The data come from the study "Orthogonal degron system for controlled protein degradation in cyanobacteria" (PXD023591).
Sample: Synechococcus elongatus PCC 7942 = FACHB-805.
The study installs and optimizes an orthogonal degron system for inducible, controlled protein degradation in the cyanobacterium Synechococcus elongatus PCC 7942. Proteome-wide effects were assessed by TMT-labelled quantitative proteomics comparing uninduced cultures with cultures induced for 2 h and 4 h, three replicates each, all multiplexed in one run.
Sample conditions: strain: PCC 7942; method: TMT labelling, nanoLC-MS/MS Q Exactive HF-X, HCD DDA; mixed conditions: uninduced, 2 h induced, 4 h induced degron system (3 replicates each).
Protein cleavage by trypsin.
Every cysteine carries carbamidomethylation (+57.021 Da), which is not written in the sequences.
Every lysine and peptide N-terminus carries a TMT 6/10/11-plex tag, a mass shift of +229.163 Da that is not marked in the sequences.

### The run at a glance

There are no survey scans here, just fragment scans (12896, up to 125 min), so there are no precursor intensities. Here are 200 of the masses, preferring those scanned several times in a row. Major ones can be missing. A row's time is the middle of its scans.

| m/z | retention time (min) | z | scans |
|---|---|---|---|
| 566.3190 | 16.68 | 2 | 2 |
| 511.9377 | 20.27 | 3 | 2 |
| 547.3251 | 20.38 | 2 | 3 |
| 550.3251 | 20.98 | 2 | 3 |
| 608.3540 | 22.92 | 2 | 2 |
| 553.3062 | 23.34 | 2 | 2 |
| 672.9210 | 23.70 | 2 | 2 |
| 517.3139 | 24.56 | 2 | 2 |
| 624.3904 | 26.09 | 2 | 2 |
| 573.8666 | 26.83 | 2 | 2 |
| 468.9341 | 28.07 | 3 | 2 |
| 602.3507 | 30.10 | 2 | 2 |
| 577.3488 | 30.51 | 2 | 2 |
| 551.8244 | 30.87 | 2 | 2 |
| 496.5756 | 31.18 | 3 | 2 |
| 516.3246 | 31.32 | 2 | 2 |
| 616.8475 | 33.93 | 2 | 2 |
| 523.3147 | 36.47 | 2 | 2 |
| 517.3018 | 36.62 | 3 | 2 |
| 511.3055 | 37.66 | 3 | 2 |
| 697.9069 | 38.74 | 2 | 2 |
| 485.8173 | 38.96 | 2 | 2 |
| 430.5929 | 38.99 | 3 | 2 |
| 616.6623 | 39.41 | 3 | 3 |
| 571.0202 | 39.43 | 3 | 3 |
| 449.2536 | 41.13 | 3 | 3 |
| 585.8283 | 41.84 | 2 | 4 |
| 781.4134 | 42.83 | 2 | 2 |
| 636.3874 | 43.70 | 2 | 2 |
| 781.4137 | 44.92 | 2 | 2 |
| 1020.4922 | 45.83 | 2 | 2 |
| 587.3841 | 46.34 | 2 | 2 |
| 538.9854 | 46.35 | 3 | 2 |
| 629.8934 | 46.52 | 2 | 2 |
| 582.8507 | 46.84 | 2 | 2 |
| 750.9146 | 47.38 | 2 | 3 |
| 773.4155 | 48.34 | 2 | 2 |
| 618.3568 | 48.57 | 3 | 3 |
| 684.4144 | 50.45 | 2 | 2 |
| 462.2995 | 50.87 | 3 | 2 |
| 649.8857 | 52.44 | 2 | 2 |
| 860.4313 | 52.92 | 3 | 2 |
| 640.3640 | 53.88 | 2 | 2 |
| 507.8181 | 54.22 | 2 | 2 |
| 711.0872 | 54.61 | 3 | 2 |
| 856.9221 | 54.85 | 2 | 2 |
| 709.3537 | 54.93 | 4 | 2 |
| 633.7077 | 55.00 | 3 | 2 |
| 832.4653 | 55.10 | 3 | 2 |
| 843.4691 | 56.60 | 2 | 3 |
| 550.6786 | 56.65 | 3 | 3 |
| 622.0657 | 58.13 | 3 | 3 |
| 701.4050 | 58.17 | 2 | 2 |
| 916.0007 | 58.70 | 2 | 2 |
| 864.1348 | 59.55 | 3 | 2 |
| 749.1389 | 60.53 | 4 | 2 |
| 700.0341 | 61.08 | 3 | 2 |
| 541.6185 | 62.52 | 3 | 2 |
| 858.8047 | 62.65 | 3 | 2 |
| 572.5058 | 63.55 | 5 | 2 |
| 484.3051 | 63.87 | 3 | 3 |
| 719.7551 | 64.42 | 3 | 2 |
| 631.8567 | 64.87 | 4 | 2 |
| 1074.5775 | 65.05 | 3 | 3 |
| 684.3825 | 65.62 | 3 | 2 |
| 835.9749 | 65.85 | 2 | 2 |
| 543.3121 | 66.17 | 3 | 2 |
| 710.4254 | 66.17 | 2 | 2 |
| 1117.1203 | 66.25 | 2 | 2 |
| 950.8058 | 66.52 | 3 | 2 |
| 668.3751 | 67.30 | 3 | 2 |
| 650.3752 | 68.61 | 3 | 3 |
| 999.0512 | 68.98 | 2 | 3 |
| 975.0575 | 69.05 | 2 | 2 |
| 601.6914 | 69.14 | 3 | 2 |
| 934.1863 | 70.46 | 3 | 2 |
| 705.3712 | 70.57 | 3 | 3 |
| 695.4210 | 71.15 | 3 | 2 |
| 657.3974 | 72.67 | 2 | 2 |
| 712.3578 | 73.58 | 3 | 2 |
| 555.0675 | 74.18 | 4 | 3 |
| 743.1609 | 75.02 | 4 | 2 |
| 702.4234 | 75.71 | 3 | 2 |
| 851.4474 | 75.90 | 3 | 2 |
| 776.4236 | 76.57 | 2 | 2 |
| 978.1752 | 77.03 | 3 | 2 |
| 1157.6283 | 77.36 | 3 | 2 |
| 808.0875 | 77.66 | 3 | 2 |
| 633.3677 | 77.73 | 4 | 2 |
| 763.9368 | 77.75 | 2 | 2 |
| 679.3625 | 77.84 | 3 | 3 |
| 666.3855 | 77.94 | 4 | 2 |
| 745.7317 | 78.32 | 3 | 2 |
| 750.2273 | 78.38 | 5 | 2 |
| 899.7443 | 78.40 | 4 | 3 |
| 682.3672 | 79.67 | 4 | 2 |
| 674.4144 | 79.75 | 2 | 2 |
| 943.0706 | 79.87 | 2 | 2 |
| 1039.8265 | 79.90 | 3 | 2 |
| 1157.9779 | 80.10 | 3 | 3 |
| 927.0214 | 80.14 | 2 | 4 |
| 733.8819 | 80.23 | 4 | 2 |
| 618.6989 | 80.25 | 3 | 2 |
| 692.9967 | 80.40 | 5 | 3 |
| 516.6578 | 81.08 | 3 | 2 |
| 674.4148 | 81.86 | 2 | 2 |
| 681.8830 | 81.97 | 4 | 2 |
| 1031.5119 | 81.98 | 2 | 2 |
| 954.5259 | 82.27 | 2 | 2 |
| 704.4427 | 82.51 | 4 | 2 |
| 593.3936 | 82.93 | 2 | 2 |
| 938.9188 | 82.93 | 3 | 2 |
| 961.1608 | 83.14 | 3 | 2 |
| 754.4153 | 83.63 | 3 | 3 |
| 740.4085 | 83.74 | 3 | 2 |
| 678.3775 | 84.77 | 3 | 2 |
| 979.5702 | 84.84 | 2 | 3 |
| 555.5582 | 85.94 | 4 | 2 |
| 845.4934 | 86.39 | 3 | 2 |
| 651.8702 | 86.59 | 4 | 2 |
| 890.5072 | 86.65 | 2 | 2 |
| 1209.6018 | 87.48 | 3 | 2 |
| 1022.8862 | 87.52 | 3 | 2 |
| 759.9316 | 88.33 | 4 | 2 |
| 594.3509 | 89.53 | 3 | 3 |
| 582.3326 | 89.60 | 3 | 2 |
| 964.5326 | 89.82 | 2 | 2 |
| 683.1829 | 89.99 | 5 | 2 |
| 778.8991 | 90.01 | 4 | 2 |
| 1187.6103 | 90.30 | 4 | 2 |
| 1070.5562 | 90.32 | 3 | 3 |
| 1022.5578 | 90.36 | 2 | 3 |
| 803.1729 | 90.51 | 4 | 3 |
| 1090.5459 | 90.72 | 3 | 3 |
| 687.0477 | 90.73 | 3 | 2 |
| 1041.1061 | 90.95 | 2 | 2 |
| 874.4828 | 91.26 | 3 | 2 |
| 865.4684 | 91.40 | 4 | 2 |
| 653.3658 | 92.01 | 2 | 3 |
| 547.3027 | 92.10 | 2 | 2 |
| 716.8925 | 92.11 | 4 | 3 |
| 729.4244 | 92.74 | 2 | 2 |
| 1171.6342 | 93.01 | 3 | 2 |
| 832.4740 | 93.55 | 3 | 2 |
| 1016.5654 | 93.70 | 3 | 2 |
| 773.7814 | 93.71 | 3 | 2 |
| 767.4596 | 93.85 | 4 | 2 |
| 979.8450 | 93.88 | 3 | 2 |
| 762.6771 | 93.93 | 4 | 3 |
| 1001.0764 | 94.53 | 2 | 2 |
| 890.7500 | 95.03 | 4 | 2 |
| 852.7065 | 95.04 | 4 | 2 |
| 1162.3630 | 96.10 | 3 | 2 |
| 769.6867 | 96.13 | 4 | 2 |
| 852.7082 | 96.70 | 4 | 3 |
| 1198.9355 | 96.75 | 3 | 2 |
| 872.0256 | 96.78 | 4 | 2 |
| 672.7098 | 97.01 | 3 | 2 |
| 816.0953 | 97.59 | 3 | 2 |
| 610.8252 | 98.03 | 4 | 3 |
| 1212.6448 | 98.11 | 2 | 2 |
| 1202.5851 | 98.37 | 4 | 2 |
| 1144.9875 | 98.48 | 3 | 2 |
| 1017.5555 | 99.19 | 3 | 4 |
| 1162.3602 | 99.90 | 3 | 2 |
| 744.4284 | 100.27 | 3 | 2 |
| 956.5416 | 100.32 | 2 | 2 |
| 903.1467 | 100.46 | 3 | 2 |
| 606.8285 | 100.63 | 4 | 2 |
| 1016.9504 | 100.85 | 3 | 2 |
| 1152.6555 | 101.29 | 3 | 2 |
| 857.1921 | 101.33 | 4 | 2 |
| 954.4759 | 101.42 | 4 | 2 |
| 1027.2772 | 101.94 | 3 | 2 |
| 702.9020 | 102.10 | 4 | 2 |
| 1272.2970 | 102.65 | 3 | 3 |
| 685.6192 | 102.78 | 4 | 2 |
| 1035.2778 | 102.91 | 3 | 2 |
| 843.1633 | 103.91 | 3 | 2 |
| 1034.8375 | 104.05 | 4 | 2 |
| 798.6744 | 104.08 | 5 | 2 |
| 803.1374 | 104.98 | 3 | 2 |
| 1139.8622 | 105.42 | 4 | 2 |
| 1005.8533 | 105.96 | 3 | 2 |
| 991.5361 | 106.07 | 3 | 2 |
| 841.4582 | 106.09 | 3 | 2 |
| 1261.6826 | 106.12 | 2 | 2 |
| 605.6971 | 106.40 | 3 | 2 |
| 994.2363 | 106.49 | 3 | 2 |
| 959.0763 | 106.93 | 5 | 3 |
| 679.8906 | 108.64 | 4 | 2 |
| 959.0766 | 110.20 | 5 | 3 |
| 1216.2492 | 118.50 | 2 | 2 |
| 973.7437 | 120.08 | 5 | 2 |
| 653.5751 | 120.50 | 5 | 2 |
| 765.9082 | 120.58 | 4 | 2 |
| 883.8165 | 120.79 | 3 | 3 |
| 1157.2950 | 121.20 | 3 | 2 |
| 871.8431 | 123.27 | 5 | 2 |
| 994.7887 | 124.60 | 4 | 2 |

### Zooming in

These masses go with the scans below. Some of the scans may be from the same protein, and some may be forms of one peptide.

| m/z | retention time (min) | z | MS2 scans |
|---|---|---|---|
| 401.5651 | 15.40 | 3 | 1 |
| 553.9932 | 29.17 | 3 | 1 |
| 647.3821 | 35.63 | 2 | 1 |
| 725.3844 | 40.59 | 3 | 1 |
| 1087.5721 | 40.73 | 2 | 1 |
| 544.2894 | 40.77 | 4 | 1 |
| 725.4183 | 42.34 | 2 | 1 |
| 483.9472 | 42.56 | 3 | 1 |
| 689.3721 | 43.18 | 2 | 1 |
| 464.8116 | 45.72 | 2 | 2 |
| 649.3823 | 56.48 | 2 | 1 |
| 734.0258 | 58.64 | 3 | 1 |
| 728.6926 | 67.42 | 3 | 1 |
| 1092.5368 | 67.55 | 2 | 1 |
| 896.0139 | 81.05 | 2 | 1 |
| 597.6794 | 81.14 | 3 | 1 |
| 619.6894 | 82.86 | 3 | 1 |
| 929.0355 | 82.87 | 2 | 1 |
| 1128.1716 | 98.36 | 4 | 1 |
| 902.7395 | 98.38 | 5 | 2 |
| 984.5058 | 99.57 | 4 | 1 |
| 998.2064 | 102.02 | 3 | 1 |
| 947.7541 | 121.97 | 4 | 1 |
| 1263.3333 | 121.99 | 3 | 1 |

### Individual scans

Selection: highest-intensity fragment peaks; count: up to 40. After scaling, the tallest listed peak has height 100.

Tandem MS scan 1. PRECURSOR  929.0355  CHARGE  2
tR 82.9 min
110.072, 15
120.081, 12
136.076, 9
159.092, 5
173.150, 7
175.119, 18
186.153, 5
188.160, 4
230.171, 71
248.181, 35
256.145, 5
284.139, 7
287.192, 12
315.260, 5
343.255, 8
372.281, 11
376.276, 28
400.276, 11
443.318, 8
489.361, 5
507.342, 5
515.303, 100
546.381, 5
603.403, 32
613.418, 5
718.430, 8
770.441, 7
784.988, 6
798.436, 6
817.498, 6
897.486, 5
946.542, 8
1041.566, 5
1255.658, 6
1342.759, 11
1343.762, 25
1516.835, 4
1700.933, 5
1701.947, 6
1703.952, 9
Ion assignments:
* 376.276 = y1
* 489.361 = y2
* 546.381 = y3
* 603.403 = y4
* 718.430 = y5
* 817.498 = y6
* 946.542 = y7
* 1342.759 = y10
* 287.192 = b1
* 400.276 = b2
* 515.303 = b3
* 798.436 = b5
* 372.281 = a2
* 770.441 = a5
* 256.145 = internal PW-CO
* 284.139 = internal PW
* 159.092 = imm W
* 230.171 = cleaved tag
Best candidate: GLDPWIEVDGGLK, probability 99%

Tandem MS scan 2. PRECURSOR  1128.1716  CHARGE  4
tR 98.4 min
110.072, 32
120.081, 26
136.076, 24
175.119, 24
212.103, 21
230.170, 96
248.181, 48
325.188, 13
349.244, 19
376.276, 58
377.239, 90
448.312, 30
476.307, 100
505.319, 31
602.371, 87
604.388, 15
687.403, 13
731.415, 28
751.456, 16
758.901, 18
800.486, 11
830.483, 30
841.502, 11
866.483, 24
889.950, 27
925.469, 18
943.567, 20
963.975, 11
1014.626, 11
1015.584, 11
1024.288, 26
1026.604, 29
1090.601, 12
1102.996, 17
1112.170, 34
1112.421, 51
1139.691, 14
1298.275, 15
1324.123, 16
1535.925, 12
Ion assignments:
* 376.276 = y1
* 505.319 = y2
* 602.371 = y3
* 731.415 = y4
* 830.483 = y5
* 943.567 = y6
* 1090.601 = y7
* 377.239 = b1
* 476.307 = b2
* 687.403 = b4
* 800.486 = b5
* 1014.626 = b7
* 1535.925 = b24²⁺
* 1024.288 = b24³⁺
* 1102.996 = b26³⁺
* 1026.604 = y7-CH4SO
* 1139.691 = y8-CH4SO
* 349.244 = a1
* 448.312 = a2
* 1112.170 = precursor-CH4SO⁴⁺
* 212.103 = internal PN
* 325.188 = internal PNI
* 110.072 = imm H
* 120.081 = imm F
* 230.170 = cleaved tag
* 1112.421 = precursor-CH4SO⁴⁺ 13C
Best candidate: FVPNITIGPLIVEALRPVTQKPLDVHLM(ox)IVEPEK, probability 90%

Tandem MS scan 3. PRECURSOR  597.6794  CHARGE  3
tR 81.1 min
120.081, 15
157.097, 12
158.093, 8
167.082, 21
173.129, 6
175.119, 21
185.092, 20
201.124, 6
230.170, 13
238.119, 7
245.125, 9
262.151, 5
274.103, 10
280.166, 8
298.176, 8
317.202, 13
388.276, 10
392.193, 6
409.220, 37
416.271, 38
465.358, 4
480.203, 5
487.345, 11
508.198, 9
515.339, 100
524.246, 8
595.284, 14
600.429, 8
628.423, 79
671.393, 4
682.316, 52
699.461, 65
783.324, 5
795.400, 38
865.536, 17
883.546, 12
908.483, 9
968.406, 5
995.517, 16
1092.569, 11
Ion assignments:
* 175.119 = y1
* 262.151 = y2
* 409.220 = y3
* 524.246 = y4
* 595.284 = y5
* 682.316 = y6
* 795.400 = y7
* 908.483 = y8
* 995.517 = y9
* 1092.569 = y10
* 317.202 = b1
* 416.271 = b2
* 515.339 = b3
* 628.423 = b4
* 699.461 = b5
* 883.546 = b7
* 158.093 = y1-NH3
* 245.125 = y2-NH3
* 392.193 = y3-NH3
* 865.536 = b7-H2O
* 388.276 = a2
* 487.345 = a3
* 600.429 = a4
* 157.097 = internal PS-CO
* 167.082 = internal PS-H2O
* 173.129 = internal SI-CO
* 185.092 = internal PS
* 201.124 = internal SI
* 274.103 = internal SAD
* 280.166 = internal PSI-H2O
* 298.176 = internal PSI
* 120.081 = imm F
* 230.170 = cleaved tag
Best candidate: SVVIAPSILSADFSR, probability 99%

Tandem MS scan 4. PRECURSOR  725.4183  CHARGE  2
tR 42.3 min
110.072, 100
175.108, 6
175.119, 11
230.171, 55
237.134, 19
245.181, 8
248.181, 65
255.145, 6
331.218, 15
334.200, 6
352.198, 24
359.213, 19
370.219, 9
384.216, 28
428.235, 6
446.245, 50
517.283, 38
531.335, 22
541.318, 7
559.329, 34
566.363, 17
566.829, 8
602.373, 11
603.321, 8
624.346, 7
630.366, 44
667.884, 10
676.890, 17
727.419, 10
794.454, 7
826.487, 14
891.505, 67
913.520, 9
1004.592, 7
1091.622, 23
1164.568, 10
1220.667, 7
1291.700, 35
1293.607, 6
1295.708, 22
Ion assignments:
* 624.346 = y6
* 794.454 = y8
* 891.505 = y9
* 1004.592 = y10
* 1091.622 = y11
* 359.213 = b1
* 446.245 = b2
* 559.329 = b3
* 727.419 = b5
* 826.487 = b6
* 913.520 = b7
* 667.884 = b11²⁺
* 255.145 = y2-NH3
* 352.198 = y3-NH3
* 428.235 = b2-H2O
* 541.318 = b3-H2O
* 331.218 = a1
* 531.335 = a3
* 230.171 = cleaved tag
Best candidate: ESIPAVSPAPRP, probability 99%

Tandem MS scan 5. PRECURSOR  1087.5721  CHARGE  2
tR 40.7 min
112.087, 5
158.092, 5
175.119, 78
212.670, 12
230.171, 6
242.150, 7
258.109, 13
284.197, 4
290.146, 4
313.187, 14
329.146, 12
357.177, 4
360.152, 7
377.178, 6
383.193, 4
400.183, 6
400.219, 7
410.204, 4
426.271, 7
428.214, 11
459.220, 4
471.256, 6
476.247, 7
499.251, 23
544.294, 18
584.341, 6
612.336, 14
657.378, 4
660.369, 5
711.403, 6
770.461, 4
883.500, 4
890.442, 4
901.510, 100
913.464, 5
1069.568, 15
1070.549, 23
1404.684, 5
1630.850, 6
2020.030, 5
Ion assignments:
* 175.119 = y1
* 890.442 = y7
* 1404.684 = y12
* 1630.850 = y14
* 544.294 = b4
* 657.378 = b5
* 770.461 = b6
* 158.092 = y1-NH3
* 329.146 = internal QAE
* 357.177 = internal GADI
* 400.183 = internal QAEA
* 428.214 = internal VQAE
* 112.087 = imm R-NH3
* 230.171 = cleaved tag
Best candidate: AGADIISVQAEACPHLHR, probability 90%

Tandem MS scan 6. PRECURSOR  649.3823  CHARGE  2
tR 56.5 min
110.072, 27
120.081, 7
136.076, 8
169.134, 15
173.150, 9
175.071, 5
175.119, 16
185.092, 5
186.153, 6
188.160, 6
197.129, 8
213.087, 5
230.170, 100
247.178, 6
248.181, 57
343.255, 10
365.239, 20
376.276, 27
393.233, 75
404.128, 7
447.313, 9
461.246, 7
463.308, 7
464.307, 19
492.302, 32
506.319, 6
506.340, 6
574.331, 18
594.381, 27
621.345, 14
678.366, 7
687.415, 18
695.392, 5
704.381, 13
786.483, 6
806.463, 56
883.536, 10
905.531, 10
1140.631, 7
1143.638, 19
Ion assignments:
* 376.276 = y1
* 447.313 = y2
* 594.381 = y3
* 806.463 = y5
* 905.531 = y6
* 393.233 = b1
* 492.302 = b2
* 704.381 = b4
* 365.239 = a1
* 464.307 = a2
* 169.134 = internal VP-CO
* 185.092 = internal PD-CO
* 197.129 = internal VP
* 213.087 = internal PD
* 120.081 = imm F
* 136.076 = imm Y
* 230.170 = cleaved tag
Best candidate: YVPDFAK, probability 99%

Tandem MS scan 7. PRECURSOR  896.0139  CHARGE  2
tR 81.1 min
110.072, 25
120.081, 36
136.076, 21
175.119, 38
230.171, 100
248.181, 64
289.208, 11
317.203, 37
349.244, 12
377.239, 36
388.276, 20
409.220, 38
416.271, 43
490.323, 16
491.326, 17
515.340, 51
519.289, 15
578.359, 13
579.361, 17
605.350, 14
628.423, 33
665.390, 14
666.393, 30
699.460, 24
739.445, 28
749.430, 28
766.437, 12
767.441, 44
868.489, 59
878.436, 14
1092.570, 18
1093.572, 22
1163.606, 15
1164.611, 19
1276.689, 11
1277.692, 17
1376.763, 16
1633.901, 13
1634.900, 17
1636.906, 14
Same neutral mass as scan 3, at another charge and at about the same time. The peaks in common include that scan's b1, b2, b3, b4, b5, y1, y3 and y10.
Ion assignments:
* 175.119 = y1
* 409.220 = y3
* 1092.570 = y10
* 1163.606 = y11
* 1276.689 = y12
* 317.203 = b1
* 416.271 = b2
* 515.340 = b3
* 628.423 = b4
* 699.460 = b5
* 289.208 = a1
* 388.276 = a2
* 120.081 = imm F
* 230.171 = cleaved tag
* 1093.572 = y10 13C
* 1164.611 = y11 13C
* 1277.692 = y12 13C
Best candidate: SVVIAPSILSADFSR, probability 99%

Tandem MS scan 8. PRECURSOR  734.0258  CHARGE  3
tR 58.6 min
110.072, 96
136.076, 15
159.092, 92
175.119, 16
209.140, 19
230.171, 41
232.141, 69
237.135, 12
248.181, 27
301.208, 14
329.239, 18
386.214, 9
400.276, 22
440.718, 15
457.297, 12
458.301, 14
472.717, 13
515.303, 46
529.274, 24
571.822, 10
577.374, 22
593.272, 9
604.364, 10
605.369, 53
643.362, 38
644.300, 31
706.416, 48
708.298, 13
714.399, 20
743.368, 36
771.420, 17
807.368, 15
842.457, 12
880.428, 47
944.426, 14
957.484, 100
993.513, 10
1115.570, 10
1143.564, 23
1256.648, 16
Ion assignments:
* 175.119 = y1
* 232.141 = y2
* 593.272 = y5
* 708.298 = y6
* 807.368 = y7
* 944.426 = y8
* 472.717 = y8²⁺
* 301.208 = b1
* 400.276 = b2
* 515.303 = b3
* 643.362 = b4
* 714.399 = b5
* 771.420 = b6
* 842.457 = b7
* 957.484 = b8
* 1143.564 = b9
* 1256.648 = b10
* 529.274 = y5-CH4SO
* 644.300 = y6-CH4SO
* 743.368 = y7-CH4SO
* 880.428 = y8-CH4SO
* 440.718 = y8-CH4SO²⁺
* 993.513 = y9-CH4SO
* 1115.570 = a9
* 209.140 = internal HV-CO
* 237.135 = internal HV
* 110.072 = imm H
* 159.092 = imm W
* 230.171 = cleaved tag
Best candidate: AVDQAGADWIHVDVM(ox)DGR, probability 99%

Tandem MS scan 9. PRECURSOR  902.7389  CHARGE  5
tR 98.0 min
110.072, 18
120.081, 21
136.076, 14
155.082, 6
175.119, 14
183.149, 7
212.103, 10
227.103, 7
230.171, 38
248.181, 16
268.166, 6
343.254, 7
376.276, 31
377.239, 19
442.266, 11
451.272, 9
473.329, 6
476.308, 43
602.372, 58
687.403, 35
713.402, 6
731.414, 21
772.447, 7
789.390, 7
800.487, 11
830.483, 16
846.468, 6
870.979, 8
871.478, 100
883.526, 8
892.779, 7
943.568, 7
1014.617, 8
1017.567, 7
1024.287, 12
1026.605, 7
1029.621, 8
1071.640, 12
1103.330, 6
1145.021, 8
Same neutral mass as scan 2, in a different charge state and at about the same time. Recurring here: scan 2's b5, b7, b24³⁺, y1, y3, y4, y5 and y6.
Ion assignments:
* 376.276 = y1
* 602.372 = y3
* 731.414 = y4
* 830.483 = y5
* 943.568 = y6
* 377.239 = b1
* 476.308 = b2
* 687.403 = b4
* 800.487 = b5
* 1014.617 = b7
* 1071.640 = b8
* 1024.287 = b24³⁺
* 713.402 = y4-H2O
* 1026.605 = y7-CH4SO
* 883.526 = b6-H2O
* 155.082 = internal GP
* 212.103 = internal PN
* 227.103 = internal EP
* 268.166 = internal IGP
* 442.266 = internal NITI
* 110.072 = imm H
* 120.081 = imm F
* 230.171 = cleaved tag
Best candidate: FVPNITIGPLIVEALRPVTQKPLDVHLM(ox)IVEPEK, probability 90%

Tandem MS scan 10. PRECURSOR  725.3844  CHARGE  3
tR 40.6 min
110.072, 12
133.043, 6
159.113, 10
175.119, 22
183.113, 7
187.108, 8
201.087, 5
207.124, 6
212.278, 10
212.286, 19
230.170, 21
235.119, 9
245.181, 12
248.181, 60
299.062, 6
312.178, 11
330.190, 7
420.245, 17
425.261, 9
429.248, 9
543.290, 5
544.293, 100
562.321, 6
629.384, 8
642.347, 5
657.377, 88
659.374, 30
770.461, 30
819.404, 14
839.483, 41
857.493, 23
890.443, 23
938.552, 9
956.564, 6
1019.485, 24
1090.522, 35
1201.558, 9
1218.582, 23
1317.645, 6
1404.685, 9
Same neutral mass as scan 5, at another charge and at about the same time. Recurring here: scan 5's b4, b5, b6, y1, y7 and y12.
Ion assignments:
* 175.119 = y1
* 312.178 = y2
* 425.261 = y3
* 562.321 = y4
* 659.374 = y5
* 330.190 = y5²⁺
* 819.404 = y6
* 890.443 = y7
* 1019.485 = y8
* 1090.522 = y9
* 1218.582 = y10
* 1317.645 = y11
* 1404.685 = y12
* 544.293 = b4
* 657.377 = b5
* 770.461 = b6
* 857.493 = b7
* 956.564 = b8
* 642.347 = y5-NH3
* 1201.558 = y10-NH3
* 839.483 = b7-H2O
* 938.552 = b8-H2O
* 629.384 = a5
* 159.113 = internal SV-CO
* 187.108 = internal SV
* 201.087 = internal AE
* 207.124 = internal PH-CO
* 235.119 = internal PH
* 110.072 = imm H
* 133.043 = imm C(cam)
* 230.170 = cleaved tag
Best candidate: AGADIISVQAEACPHLHR, probability 99%

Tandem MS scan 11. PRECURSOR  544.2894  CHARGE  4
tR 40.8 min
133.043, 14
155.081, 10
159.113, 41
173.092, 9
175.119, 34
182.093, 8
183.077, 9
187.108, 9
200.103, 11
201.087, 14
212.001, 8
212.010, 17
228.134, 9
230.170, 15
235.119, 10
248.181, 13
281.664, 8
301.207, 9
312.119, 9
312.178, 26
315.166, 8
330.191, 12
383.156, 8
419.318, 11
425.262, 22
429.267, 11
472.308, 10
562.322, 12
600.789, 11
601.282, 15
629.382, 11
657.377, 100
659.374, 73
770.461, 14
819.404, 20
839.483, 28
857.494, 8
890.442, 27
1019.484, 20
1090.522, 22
Same neutral mass as scan 5, in a different charge state and at about the same time. Recurring here: scan 5's b5, b6, y1 and y7.
Ion assignments:
* 175.119 = y1
* 312.178 = y2
* 425.262 = y3
* 562.322 = y4
* 281.664 = y4²⁺
* 659.374 = y5
* 330.191 = y5²⁺
* 819.404 = y6
* 890.442 = y7
* 1019.484 = y8
* 1090.522 = y9
* 301.207 = b1
* 429.267 = b3
* 657.377 = b5
* 770.461 = b6
* 857.494 = b7
* 600.789 = y10-H2O²⁺
* 601.282 = y10-NH3²⁺
* 839.483 = b7-H2O
* 629.382 = a5
* 159.113 = internal SV-CO
* 173.092 = internal AE-CO
* 183.077 = internal AE-H2O
* 187.108 = internal SV
* 200.103 = internal QA
* 201.087 = internal AE
* 228.134 = internal VQ
* 235.119 = internal PH
* 315.166 = internal SVQ
* 133.043 = imm C(cam)
* 230.170 = cleaved tag
Best candidate: AGADIISVQAEACPHLHR, probability 99%

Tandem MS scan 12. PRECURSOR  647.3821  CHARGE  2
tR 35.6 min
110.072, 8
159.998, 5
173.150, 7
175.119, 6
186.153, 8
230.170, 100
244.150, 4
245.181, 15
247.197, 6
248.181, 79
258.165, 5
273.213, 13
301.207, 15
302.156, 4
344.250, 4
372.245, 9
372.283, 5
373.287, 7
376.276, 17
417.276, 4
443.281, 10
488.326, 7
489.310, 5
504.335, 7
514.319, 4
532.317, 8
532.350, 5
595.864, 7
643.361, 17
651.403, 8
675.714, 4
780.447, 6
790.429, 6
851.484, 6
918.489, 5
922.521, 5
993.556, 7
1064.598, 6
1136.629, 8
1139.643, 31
Ion assignments:
* 376.276 = y1
* 504.335 = y2
* 651.403 = y3
* 780.447 = y4
* 851.484 = y5
* 922.521 = y6
* 993.556 = y7
* 301.207 = b1
* 372.245 = b2
* 443.281 = b3
* 514.319 = b4
* 643.361 = b5
* 790.429 = b6
* 918.489 = b7
* 273.213 = a1
* 344.250 = a2
* 230.170 = cleaved tag
Best candidate: AAAAEFQK, probability 99%

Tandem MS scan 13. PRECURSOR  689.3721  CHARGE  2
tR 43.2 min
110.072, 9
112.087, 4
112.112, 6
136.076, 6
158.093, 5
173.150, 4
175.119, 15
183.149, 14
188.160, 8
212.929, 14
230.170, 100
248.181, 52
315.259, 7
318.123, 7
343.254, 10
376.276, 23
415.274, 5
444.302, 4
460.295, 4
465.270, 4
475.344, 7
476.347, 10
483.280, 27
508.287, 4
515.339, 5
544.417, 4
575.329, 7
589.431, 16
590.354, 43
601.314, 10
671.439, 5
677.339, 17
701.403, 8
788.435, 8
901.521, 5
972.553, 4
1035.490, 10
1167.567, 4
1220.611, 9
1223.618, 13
Ion assignments:
* 175.119 = y1
* 677.339 = y6
* 1035.490 = y10
* 343.254 = b1
* 444.302 = b2
* 515.339 = b3
* 701.403 = b5
* 788.435 = b6
* 901.521 = b7
* 972.553 = b8
* 158.093 = y1-NH3
* 318.123 = y2-NH3
* 315.259 = a1
* 112.087 = imm R-NH3
* 230.170 = cleaved tag
Best candidate: LTAADSLAACR, probability 99%

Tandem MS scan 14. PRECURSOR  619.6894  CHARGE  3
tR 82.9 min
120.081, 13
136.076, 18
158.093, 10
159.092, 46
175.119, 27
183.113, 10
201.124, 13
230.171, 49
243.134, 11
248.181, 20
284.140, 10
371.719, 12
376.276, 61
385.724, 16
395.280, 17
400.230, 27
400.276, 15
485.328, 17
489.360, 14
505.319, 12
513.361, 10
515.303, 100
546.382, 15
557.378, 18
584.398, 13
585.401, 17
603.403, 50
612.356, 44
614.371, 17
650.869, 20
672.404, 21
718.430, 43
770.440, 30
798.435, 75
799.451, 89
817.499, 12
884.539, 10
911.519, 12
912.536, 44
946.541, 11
Same neutral mass as scan 1, at another charge and at about the same time. Shared peaks include scan 1's b5, y1, y2, y3, y4, y5, y6 and y7.
Ion assignments:
* 376.276 = y1
* 489.360 = y2
* 546.382 = y3
* 603.403 = y4
* 718.430 = y5
* 817.499 = y6
* 946.541 = y7
* 400.276 = b2
* 515.303 = b3
* 612.356 = b4
* 798.435 = b5
* 911.519 = b6
* 770.440 = a5
* 243.134 = internal IE
* 284.140 = internal PW
* 159.092 = imm W
* 230.171 = cleaved tag
Best candidate: GLDPWIEVDGGLK, probability 99%

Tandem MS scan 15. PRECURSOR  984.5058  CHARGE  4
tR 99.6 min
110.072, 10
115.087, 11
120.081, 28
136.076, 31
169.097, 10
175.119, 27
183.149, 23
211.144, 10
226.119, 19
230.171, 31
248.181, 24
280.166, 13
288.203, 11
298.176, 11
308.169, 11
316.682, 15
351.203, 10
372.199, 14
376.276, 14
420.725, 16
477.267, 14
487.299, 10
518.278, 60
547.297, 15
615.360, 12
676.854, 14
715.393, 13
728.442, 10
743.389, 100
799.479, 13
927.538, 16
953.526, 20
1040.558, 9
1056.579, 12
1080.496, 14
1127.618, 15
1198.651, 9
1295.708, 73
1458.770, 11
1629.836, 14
Ion assignments:
* 175.119 = y1
* 288.203 = y2
* 487.299 = y4
* 615.360 = y5
* 728.442 = y6
* 799.479 = y7
* 927.538 = y8
* 1056.579 = y9
* 1127.618 = y10
* 1198.651 = y11
* 1295.708 = y12
* 1458.770 = y13
* 1629.836 = y15
* 518.278 = b3
* 743.389 = b5
* 953.526 = b7
* 1040.558 = b8
* 715.393 = a5
* 169.097 = internal PA
* 183.149 = internal PI-CO
* 211.144 = internal PI
* 226.119 = internal PQ
* 280.166 = internal PIS-H2O
* 298.176 = internal PIS
* 120.081 = imm F
* 136.076 = imm Y
* 230.171 = cleaved tag
Best candidate: SSNPQPISASTAAAFTAAFQQGNYPAAEQALQQALR, probability 90%

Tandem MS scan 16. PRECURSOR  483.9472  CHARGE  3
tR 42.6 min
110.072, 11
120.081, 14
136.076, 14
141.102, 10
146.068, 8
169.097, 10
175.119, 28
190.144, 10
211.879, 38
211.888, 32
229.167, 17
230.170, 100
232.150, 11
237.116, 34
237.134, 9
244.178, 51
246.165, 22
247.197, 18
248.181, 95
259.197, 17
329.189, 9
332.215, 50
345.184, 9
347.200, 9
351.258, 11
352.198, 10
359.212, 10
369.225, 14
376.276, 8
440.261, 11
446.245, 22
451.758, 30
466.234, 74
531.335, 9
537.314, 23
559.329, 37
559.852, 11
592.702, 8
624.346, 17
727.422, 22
The same neutral mass as scan 4, in a different charge state and at about the same time. Shared peaks include that scan's b1, b2, b3, b5 and y6.
Ion assignments:
* 369.225 = y3
* 440.261 = y4
* 537.314 = y5
* 624.346 = y6
* 359.212 = b1
* 446.245 = b2
* 559.329 = b3
* 727.422 = b5
* 352.198 = y3-NH3
* 531.335 = a3
* 230.170 = cleaved tag
Best candidate: ESIPAVSPAPRP, probability 99%

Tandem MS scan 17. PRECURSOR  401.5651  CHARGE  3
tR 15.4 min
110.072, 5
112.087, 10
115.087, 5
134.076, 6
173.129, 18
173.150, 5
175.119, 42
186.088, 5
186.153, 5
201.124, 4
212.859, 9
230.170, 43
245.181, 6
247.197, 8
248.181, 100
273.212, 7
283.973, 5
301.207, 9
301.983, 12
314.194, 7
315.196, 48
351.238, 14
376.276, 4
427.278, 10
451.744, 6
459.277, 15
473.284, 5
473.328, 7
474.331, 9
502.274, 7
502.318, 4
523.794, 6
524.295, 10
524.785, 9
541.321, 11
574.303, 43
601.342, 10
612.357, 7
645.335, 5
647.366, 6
Ion assignments:
* 175.119 = y1
* 315.196 = y5²⁺
* 451.744 = y8²⁺
* 301.207 = b1
* 459.277 = b3
* 574.303 = b4
* 645.335 = b5
* 314.194 = y2-NH3
* 427.278 = y3-NH3
* 541.321 = y4-NH3
* 612.357 = y5-NH3
* 273.212 = a1
* 112.087 = imm R-NH3
* 230.170 = cleaved tag
Best candidate: ATGDANLRR, probability 99%

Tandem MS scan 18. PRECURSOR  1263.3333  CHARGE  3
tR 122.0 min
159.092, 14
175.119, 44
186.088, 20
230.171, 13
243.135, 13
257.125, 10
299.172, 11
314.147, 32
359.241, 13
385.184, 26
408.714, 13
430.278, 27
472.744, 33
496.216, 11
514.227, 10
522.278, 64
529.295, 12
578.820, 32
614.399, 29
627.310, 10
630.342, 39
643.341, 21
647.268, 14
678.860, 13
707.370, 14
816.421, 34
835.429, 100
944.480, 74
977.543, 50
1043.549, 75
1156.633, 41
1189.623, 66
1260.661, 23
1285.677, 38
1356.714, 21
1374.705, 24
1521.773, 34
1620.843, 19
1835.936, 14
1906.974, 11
Ion assignments:
* 175.119 = y1
* 359.241 = y3
* 430.278 = y4
* 614.399 = y6
* 977.543 = y9
* 1189.623 = y11
* 1260.661 = y12
* 1374.705 = y13
* 1521.773 = y14
* 1620.843 = y15
* 1835.936 = y18
* 1906.974 = y19
* 529.295 = b3
* 630.342 = b4
* 816.421 = b5
* 944.480 = b6
* 1043.549 = b7
* 1156.633 = b8
* 1285.677 = b9
* 1356.714 = b10
* 186.088 = internal AN
* 243.135 = internal LE
* 257.125 = internal ANA
* 299.172 = internal NAI
* 314.147 = internal AGAN
* 647.268 = internal PDYAEA
* 159.092 = imm W
* 230.171 = cleaved tag
Best candidate: ANNTWQVLEAGANAIVAGSAVFNAPDYAEAIAAIR, probability 99%

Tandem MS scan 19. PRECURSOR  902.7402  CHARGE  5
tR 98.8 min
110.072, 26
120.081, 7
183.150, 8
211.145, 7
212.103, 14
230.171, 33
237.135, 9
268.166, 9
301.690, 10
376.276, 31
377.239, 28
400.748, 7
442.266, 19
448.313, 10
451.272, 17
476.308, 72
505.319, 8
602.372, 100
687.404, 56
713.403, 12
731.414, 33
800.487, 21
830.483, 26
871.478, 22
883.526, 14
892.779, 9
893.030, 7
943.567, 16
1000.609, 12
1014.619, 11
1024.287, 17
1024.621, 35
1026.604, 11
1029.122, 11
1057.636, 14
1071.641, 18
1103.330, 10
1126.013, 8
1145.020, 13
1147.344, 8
Same precursor as scan 9. Recurring here: that scan's b7, b8, b24³⁺, y1, y3, y4, y5 and y6.
Ion assignments:
* 376.276 = y1
* 505.319 = y2
* 602.372 = y3
* 301.690 = y3²⁺
* 731.414 = y4
* 830.483 = y5
* 943.567 = y6
* 377.239 = b1
* 476.308 = b2
* 687.404 = b4
* 800.487 = b5
* 1014.619 = b7
* 1071.641 = b8
* 1024.287 = b24³⁺
* 713.403 = y4-H2O
* 1026.604 = y7-CH4SO
* 883.526 = b6-H2O
* 448.313 = a2
* 183.150 = internal PL-CO
* 211.145 = internal PL
* 212.103 = internal PN
* 237.135 = internal VH
* 268.166 = internal IGP
* 442.266 = internal NITI
* 110.072 = imm H
* 120.081 = imm F
* 230.171 = cleaved tag
* 1024.621 = b24³⁺ 13C
Best candidate: FVPNITIGPLIVEALRPVTQKPLDVHLM(ox)IVEPEK, probability 90%

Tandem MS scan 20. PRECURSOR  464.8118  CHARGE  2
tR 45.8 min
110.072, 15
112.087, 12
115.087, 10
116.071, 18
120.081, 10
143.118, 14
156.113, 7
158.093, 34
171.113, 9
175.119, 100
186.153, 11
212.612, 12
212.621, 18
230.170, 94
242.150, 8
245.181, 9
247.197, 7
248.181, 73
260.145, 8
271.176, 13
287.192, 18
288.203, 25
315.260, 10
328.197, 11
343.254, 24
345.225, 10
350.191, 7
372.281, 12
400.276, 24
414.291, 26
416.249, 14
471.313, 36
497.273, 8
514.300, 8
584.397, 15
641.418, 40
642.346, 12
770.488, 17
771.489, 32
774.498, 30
Ion assignments:
* 175.119 = y1
* 288.203 = y2
* 345.225 = y3
* 287.192 = b1
* 400.276 = b2
* 471.313 = b3
* 584.397 = b4
* 641.418 = b5
* 158.093 = y1-NH3
* 271.176 = y2-NH3
* 328.197 = y3-NH3
* 372.281 = a2
* 242.150 = internal ALG
* 112.087 = imm R-NH3
* 230.170 = cleaved tag
Best candidate: GIALGLR, probability 99%

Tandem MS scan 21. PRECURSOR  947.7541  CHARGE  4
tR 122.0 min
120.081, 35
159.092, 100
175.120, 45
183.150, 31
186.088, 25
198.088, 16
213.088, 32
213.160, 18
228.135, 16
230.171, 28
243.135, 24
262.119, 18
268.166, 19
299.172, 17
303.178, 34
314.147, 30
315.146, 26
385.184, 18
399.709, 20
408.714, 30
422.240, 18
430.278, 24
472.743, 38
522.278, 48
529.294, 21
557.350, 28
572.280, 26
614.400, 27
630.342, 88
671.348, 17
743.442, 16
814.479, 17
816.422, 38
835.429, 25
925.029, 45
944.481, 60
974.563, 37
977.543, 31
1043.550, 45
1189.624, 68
Same neutral mass as scan 18, at another charge and at about the same time. Shared peaks include scan 18's b5, b6, b7, y1, y4, y6, y9 and y11.
Ion assignments:
* 175.120 = y1
* 430.278 = y4
* 614.400 = y6
* 743.442 = y7
* 814.479 = y8
* 977.543 = y9
* 1189.624 = y11
* 529.294 = b3
* 630.342 = b4
* 816.422 = b5
* 944.481 = b6
* 1043.550 = b7
* 186.088 = internal AN
* 213.088 = internal PD
* 213.160 = internal VL
* 228.135 = internal QV
* 243.135 = internal LE
* 262.119 = internal FN
* 299.172 = internal NAI
* 314.147 = internal AGAN
* 315.146 = internal WQ
* 120.081 = imm F
* 159.092 = imm W
* 230.171 = cleaved tag
Best candidate: ANNTWQVLEAGANAIVAGSAVFNAPDYAEAIAAIR, probability 90%

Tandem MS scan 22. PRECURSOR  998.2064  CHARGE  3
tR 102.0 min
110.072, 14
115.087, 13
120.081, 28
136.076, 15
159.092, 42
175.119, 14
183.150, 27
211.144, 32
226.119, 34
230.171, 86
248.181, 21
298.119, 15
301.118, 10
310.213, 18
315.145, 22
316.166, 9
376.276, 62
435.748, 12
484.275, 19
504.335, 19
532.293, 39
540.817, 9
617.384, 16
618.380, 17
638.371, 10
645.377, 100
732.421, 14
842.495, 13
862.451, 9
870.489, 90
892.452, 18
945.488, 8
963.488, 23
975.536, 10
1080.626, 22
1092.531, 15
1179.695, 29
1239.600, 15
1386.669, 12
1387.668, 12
Ion assignments:
* 376.276 = y1
* 504.335 = y2
* 618.380 = y3
* 732.421 = y4
* 892.452 = y5
* 963.488 = y6
* 1092.531 = y7
* 1239.600 = y8
* 1386.669 = y9
* 532.293 = b3
* 645.377 = b4
* 870.489 = b6
* 1080.626 = b8
* 1179.695 = b9
* 617.384 = a4
* 842.495 = a6
* 183.150 = internal LP-CO
* 211.144 = internal LP
* 226.119 = internal PQ
* 310.213 = internal PLV
* 315.145 = internal WQ
* 120.081 = imm F
* 159.092 = imm W
* 230.171 = cleaved tag
* 1387.668 = y9 13C
Best candidate: SSQLPQPLVWQLFFEACNNQK, probability 90%

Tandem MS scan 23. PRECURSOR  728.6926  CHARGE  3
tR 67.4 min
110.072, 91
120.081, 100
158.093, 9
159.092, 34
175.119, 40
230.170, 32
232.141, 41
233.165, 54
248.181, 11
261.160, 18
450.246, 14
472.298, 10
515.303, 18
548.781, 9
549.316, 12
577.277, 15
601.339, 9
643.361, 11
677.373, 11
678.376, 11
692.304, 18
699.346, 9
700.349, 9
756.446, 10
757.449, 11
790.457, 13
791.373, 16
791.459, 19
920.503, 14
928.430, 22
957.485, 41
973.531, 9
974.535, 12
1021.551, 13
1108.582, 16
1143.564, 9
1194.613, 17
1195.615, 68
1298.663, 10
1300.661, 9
Against scan 8, this peptide measures about 16.00 Da lighter. Shared peaks include scan 8's b3, b4, b8, b9, y1 and y2. Moved by the same mass: that scan's y5 to 577.277, y6 to 692.304, y7 to 791.373, y8 to 928.430.
Ion assignments:
* 175.119 = y1
* 232.141 = y2
* 577.277 = y5
* 692.304 = y6
* 791.373 = y7
* 928.430 = y8
* 515.303 = b3
* 643.361 = b4
* 957.485 = b8
* 1143.564 = b9
* 158.093 = y1-NH3
* 110.072 = imm H
* 159.092 = imm W
* 230.170 = cleaved tag
Best candidate: AVDQAGADWIHVDVMDGR, probability 99%

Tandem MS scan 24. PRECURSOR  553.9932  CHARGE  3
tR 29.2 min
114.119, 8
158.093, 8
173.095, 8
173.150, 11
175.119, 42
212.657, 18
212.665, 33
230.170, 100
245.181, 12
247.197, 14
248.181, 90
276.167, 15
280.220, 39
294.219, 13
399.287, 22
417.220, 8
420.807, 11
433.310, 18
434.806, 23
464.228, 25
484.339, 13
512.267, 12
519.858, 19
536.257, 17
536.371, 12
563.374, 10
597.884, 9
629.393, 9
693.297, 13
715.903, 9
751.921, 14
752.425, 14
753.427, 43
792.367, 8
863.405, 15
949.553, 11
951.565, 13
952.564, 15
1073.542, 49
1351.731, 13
Ion assignments:
* 175.119 = y1
* 693.297 = y6
* 792.367 = y7
* 863.405 = y8
* 1073.542 = y10
* 294.219 = b1²⁺
* 399.287 = b3²⁺
* 434.806 = b4²⁺
* 484.339 = b5²⁺
* 519.858 = b6²⁺
* 563.374 = b7²⁺
* 158.093 = y1-NH3
* 230.170 = cleaved tag
Best candidate: KPLAVASCAER, probability 99%

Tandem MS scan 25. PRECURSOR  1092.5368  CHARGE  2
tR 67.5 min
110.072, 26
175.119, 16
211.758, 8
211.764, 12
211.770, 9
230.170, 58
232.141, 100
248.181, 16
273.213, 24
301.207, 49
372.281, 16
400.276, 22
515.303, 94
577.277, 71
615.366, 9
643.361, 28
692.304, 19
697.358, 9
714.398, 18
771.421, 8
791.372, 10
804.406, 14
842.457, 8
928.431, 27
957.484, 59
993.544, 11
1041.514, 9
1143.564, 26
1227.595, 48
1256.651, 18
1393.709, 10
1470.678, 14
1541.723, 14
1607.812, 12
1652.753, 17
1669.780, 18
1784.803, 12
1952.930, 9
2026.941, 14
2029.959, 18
The same neutral mass as scan 23, in a different charge state and at about the same time. The peaks in common include that scan's b8, b9, y1, y2, y5, y6, y7 and y8.
Ion assignments:
* 175.119 = y1
* 232.141 = y2
* 577.277 = y5
* 692.304 = y6
* 791.372 = y7
* 928.431 = y8
* 1041.514 = y9
* 1227.595 = y10
* 1470.678 = y13
* 1541.723 = y14
* 1669.780 = y15
* 1784.803 = y16
* 301.207 = b1
* 400.276 = b2
* 515.303 = b3
* 643.361 = b4
* 714.398 = b5
* 771.421 = b6
* 842.457 = b7
* 957.484 = b8
* 1143.564 = b9
* 1256.651 = b10
* 1393.709 = b11
* 697.358 = b11²⁺
* 1607.812 = b13
* 804.406 = b13²⁺
* 1952.930 = b16
* 1652.753 = y15-NH3
* 273.213 = a1
* 372.281 = a2
* 615.366 = a4
* 110.072 = imm H
* 230.170 = cleaved tag
Best candidate: AVDQAGADWIHVDVMDGR, probability 99%

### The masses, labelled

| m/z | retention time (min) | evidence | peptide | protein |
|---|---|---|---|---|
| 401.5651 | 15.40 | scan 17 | ATGDANLRR | TPR repeat (Q31QS6) |
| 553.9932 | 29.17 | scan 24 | KPLAVASCAER | Uncharacterized protein (Q8GA99) |
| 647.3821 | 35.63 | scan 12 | AAAAEFQK | TPR repeat (Q31QS6) |
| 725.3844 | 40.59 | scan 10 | AGADIISVQAEACPHLHR | rpe |
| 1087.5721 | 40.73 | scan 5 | AGADIISVQAEACPHLHR | rpe |
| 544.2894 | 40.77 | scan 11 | AGADIISVQAEACPHLHR | rpe |
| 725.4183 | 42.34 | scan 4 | ESIPAVSPAPRP | Uncharacterized protein (Q8GA99) |
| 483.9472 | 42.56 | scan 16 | ESIPAVSPAPRP | Uncharacterized protein (Q8GA99) |
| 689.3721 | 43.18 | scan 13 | LTAADSLAACR | Uncharacterized protein (Q8GA99) |
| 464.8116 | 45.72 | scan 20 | GIALGLR | TPR repeat (Q31QS6) |
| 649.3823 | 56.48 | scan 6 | YVPDFAK | rpe |
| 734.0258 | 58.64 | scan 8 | AVDQAGADWIHVDVM(ox)DGR | rpe |
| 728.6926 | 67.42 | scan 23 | AVDQAGADWIHVDVMDGR | rpe |
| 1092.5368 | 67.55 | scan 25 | AVDQAGADWIHVDVMDGR | rpe |
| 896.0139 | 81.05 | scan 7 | SVVIAPSILSADFSR | rpe |
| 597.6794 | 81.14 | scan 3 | SVVIAPSILSADFSR | rpe |
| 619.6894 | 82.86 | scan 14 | GLDPWIEVDGGLK | rpe |
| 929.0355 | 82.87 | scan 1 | GLDPWIEVDGGLK | rpe |
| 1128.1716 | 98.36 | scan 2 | FVPNITIGPLIVEALRPVTQKPLDVHLM(ox)IVEPEK | rpe |
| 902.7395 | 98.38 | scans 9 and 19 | FVPNITIGPLIVEALRPVTQKPLDVHLM(ox)IVEPEK | rpe |
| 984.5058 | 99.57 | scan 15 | SSNPQPISASTAAAFTAAFQQGNYPAAEQALQQALR | TPR repeat (Q31QS6) |
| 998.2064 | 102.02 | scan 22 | SSQLPQPLVWQLFFEACNNQK | TPR repeat (Q31QS6) |
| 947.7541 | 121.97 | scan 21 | ANNTWQVLEAGANAIVAGSAVFNAPDYAEAIAAIR | rpe |
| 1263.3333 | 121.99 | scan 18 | ANNTWQVLEAGANAIVAGSAVFNAPDYAEAIAAIR | rpe |

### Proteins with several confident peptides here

- Scans 1, 2, 3, 5, 6, 7, 8, 9, 10, 11, 14, 18, 19, 21, 23 and 25: 7 peptides of Ribulose-phosphate 3-epimerase (rpe, Q31QN3). These scans cover residues 25-39, 46-122 and 190-237 of its 247 residues.
- Scans 4, 13, 16 and 24: 3 peptides of Uncharacterized protein (sek0041, Q8GA99). These scans cover residues 83-93, 97-107 and 177-188 of its 188 residues.
- Scans 12, 15, 17, 20 and 22: 5 peptides of TPR repeat (Synpcc7942_0561, Q31QS6). These scans cover residues 35-70, 214-220, 259-275 and 280-300 of its 331 residues.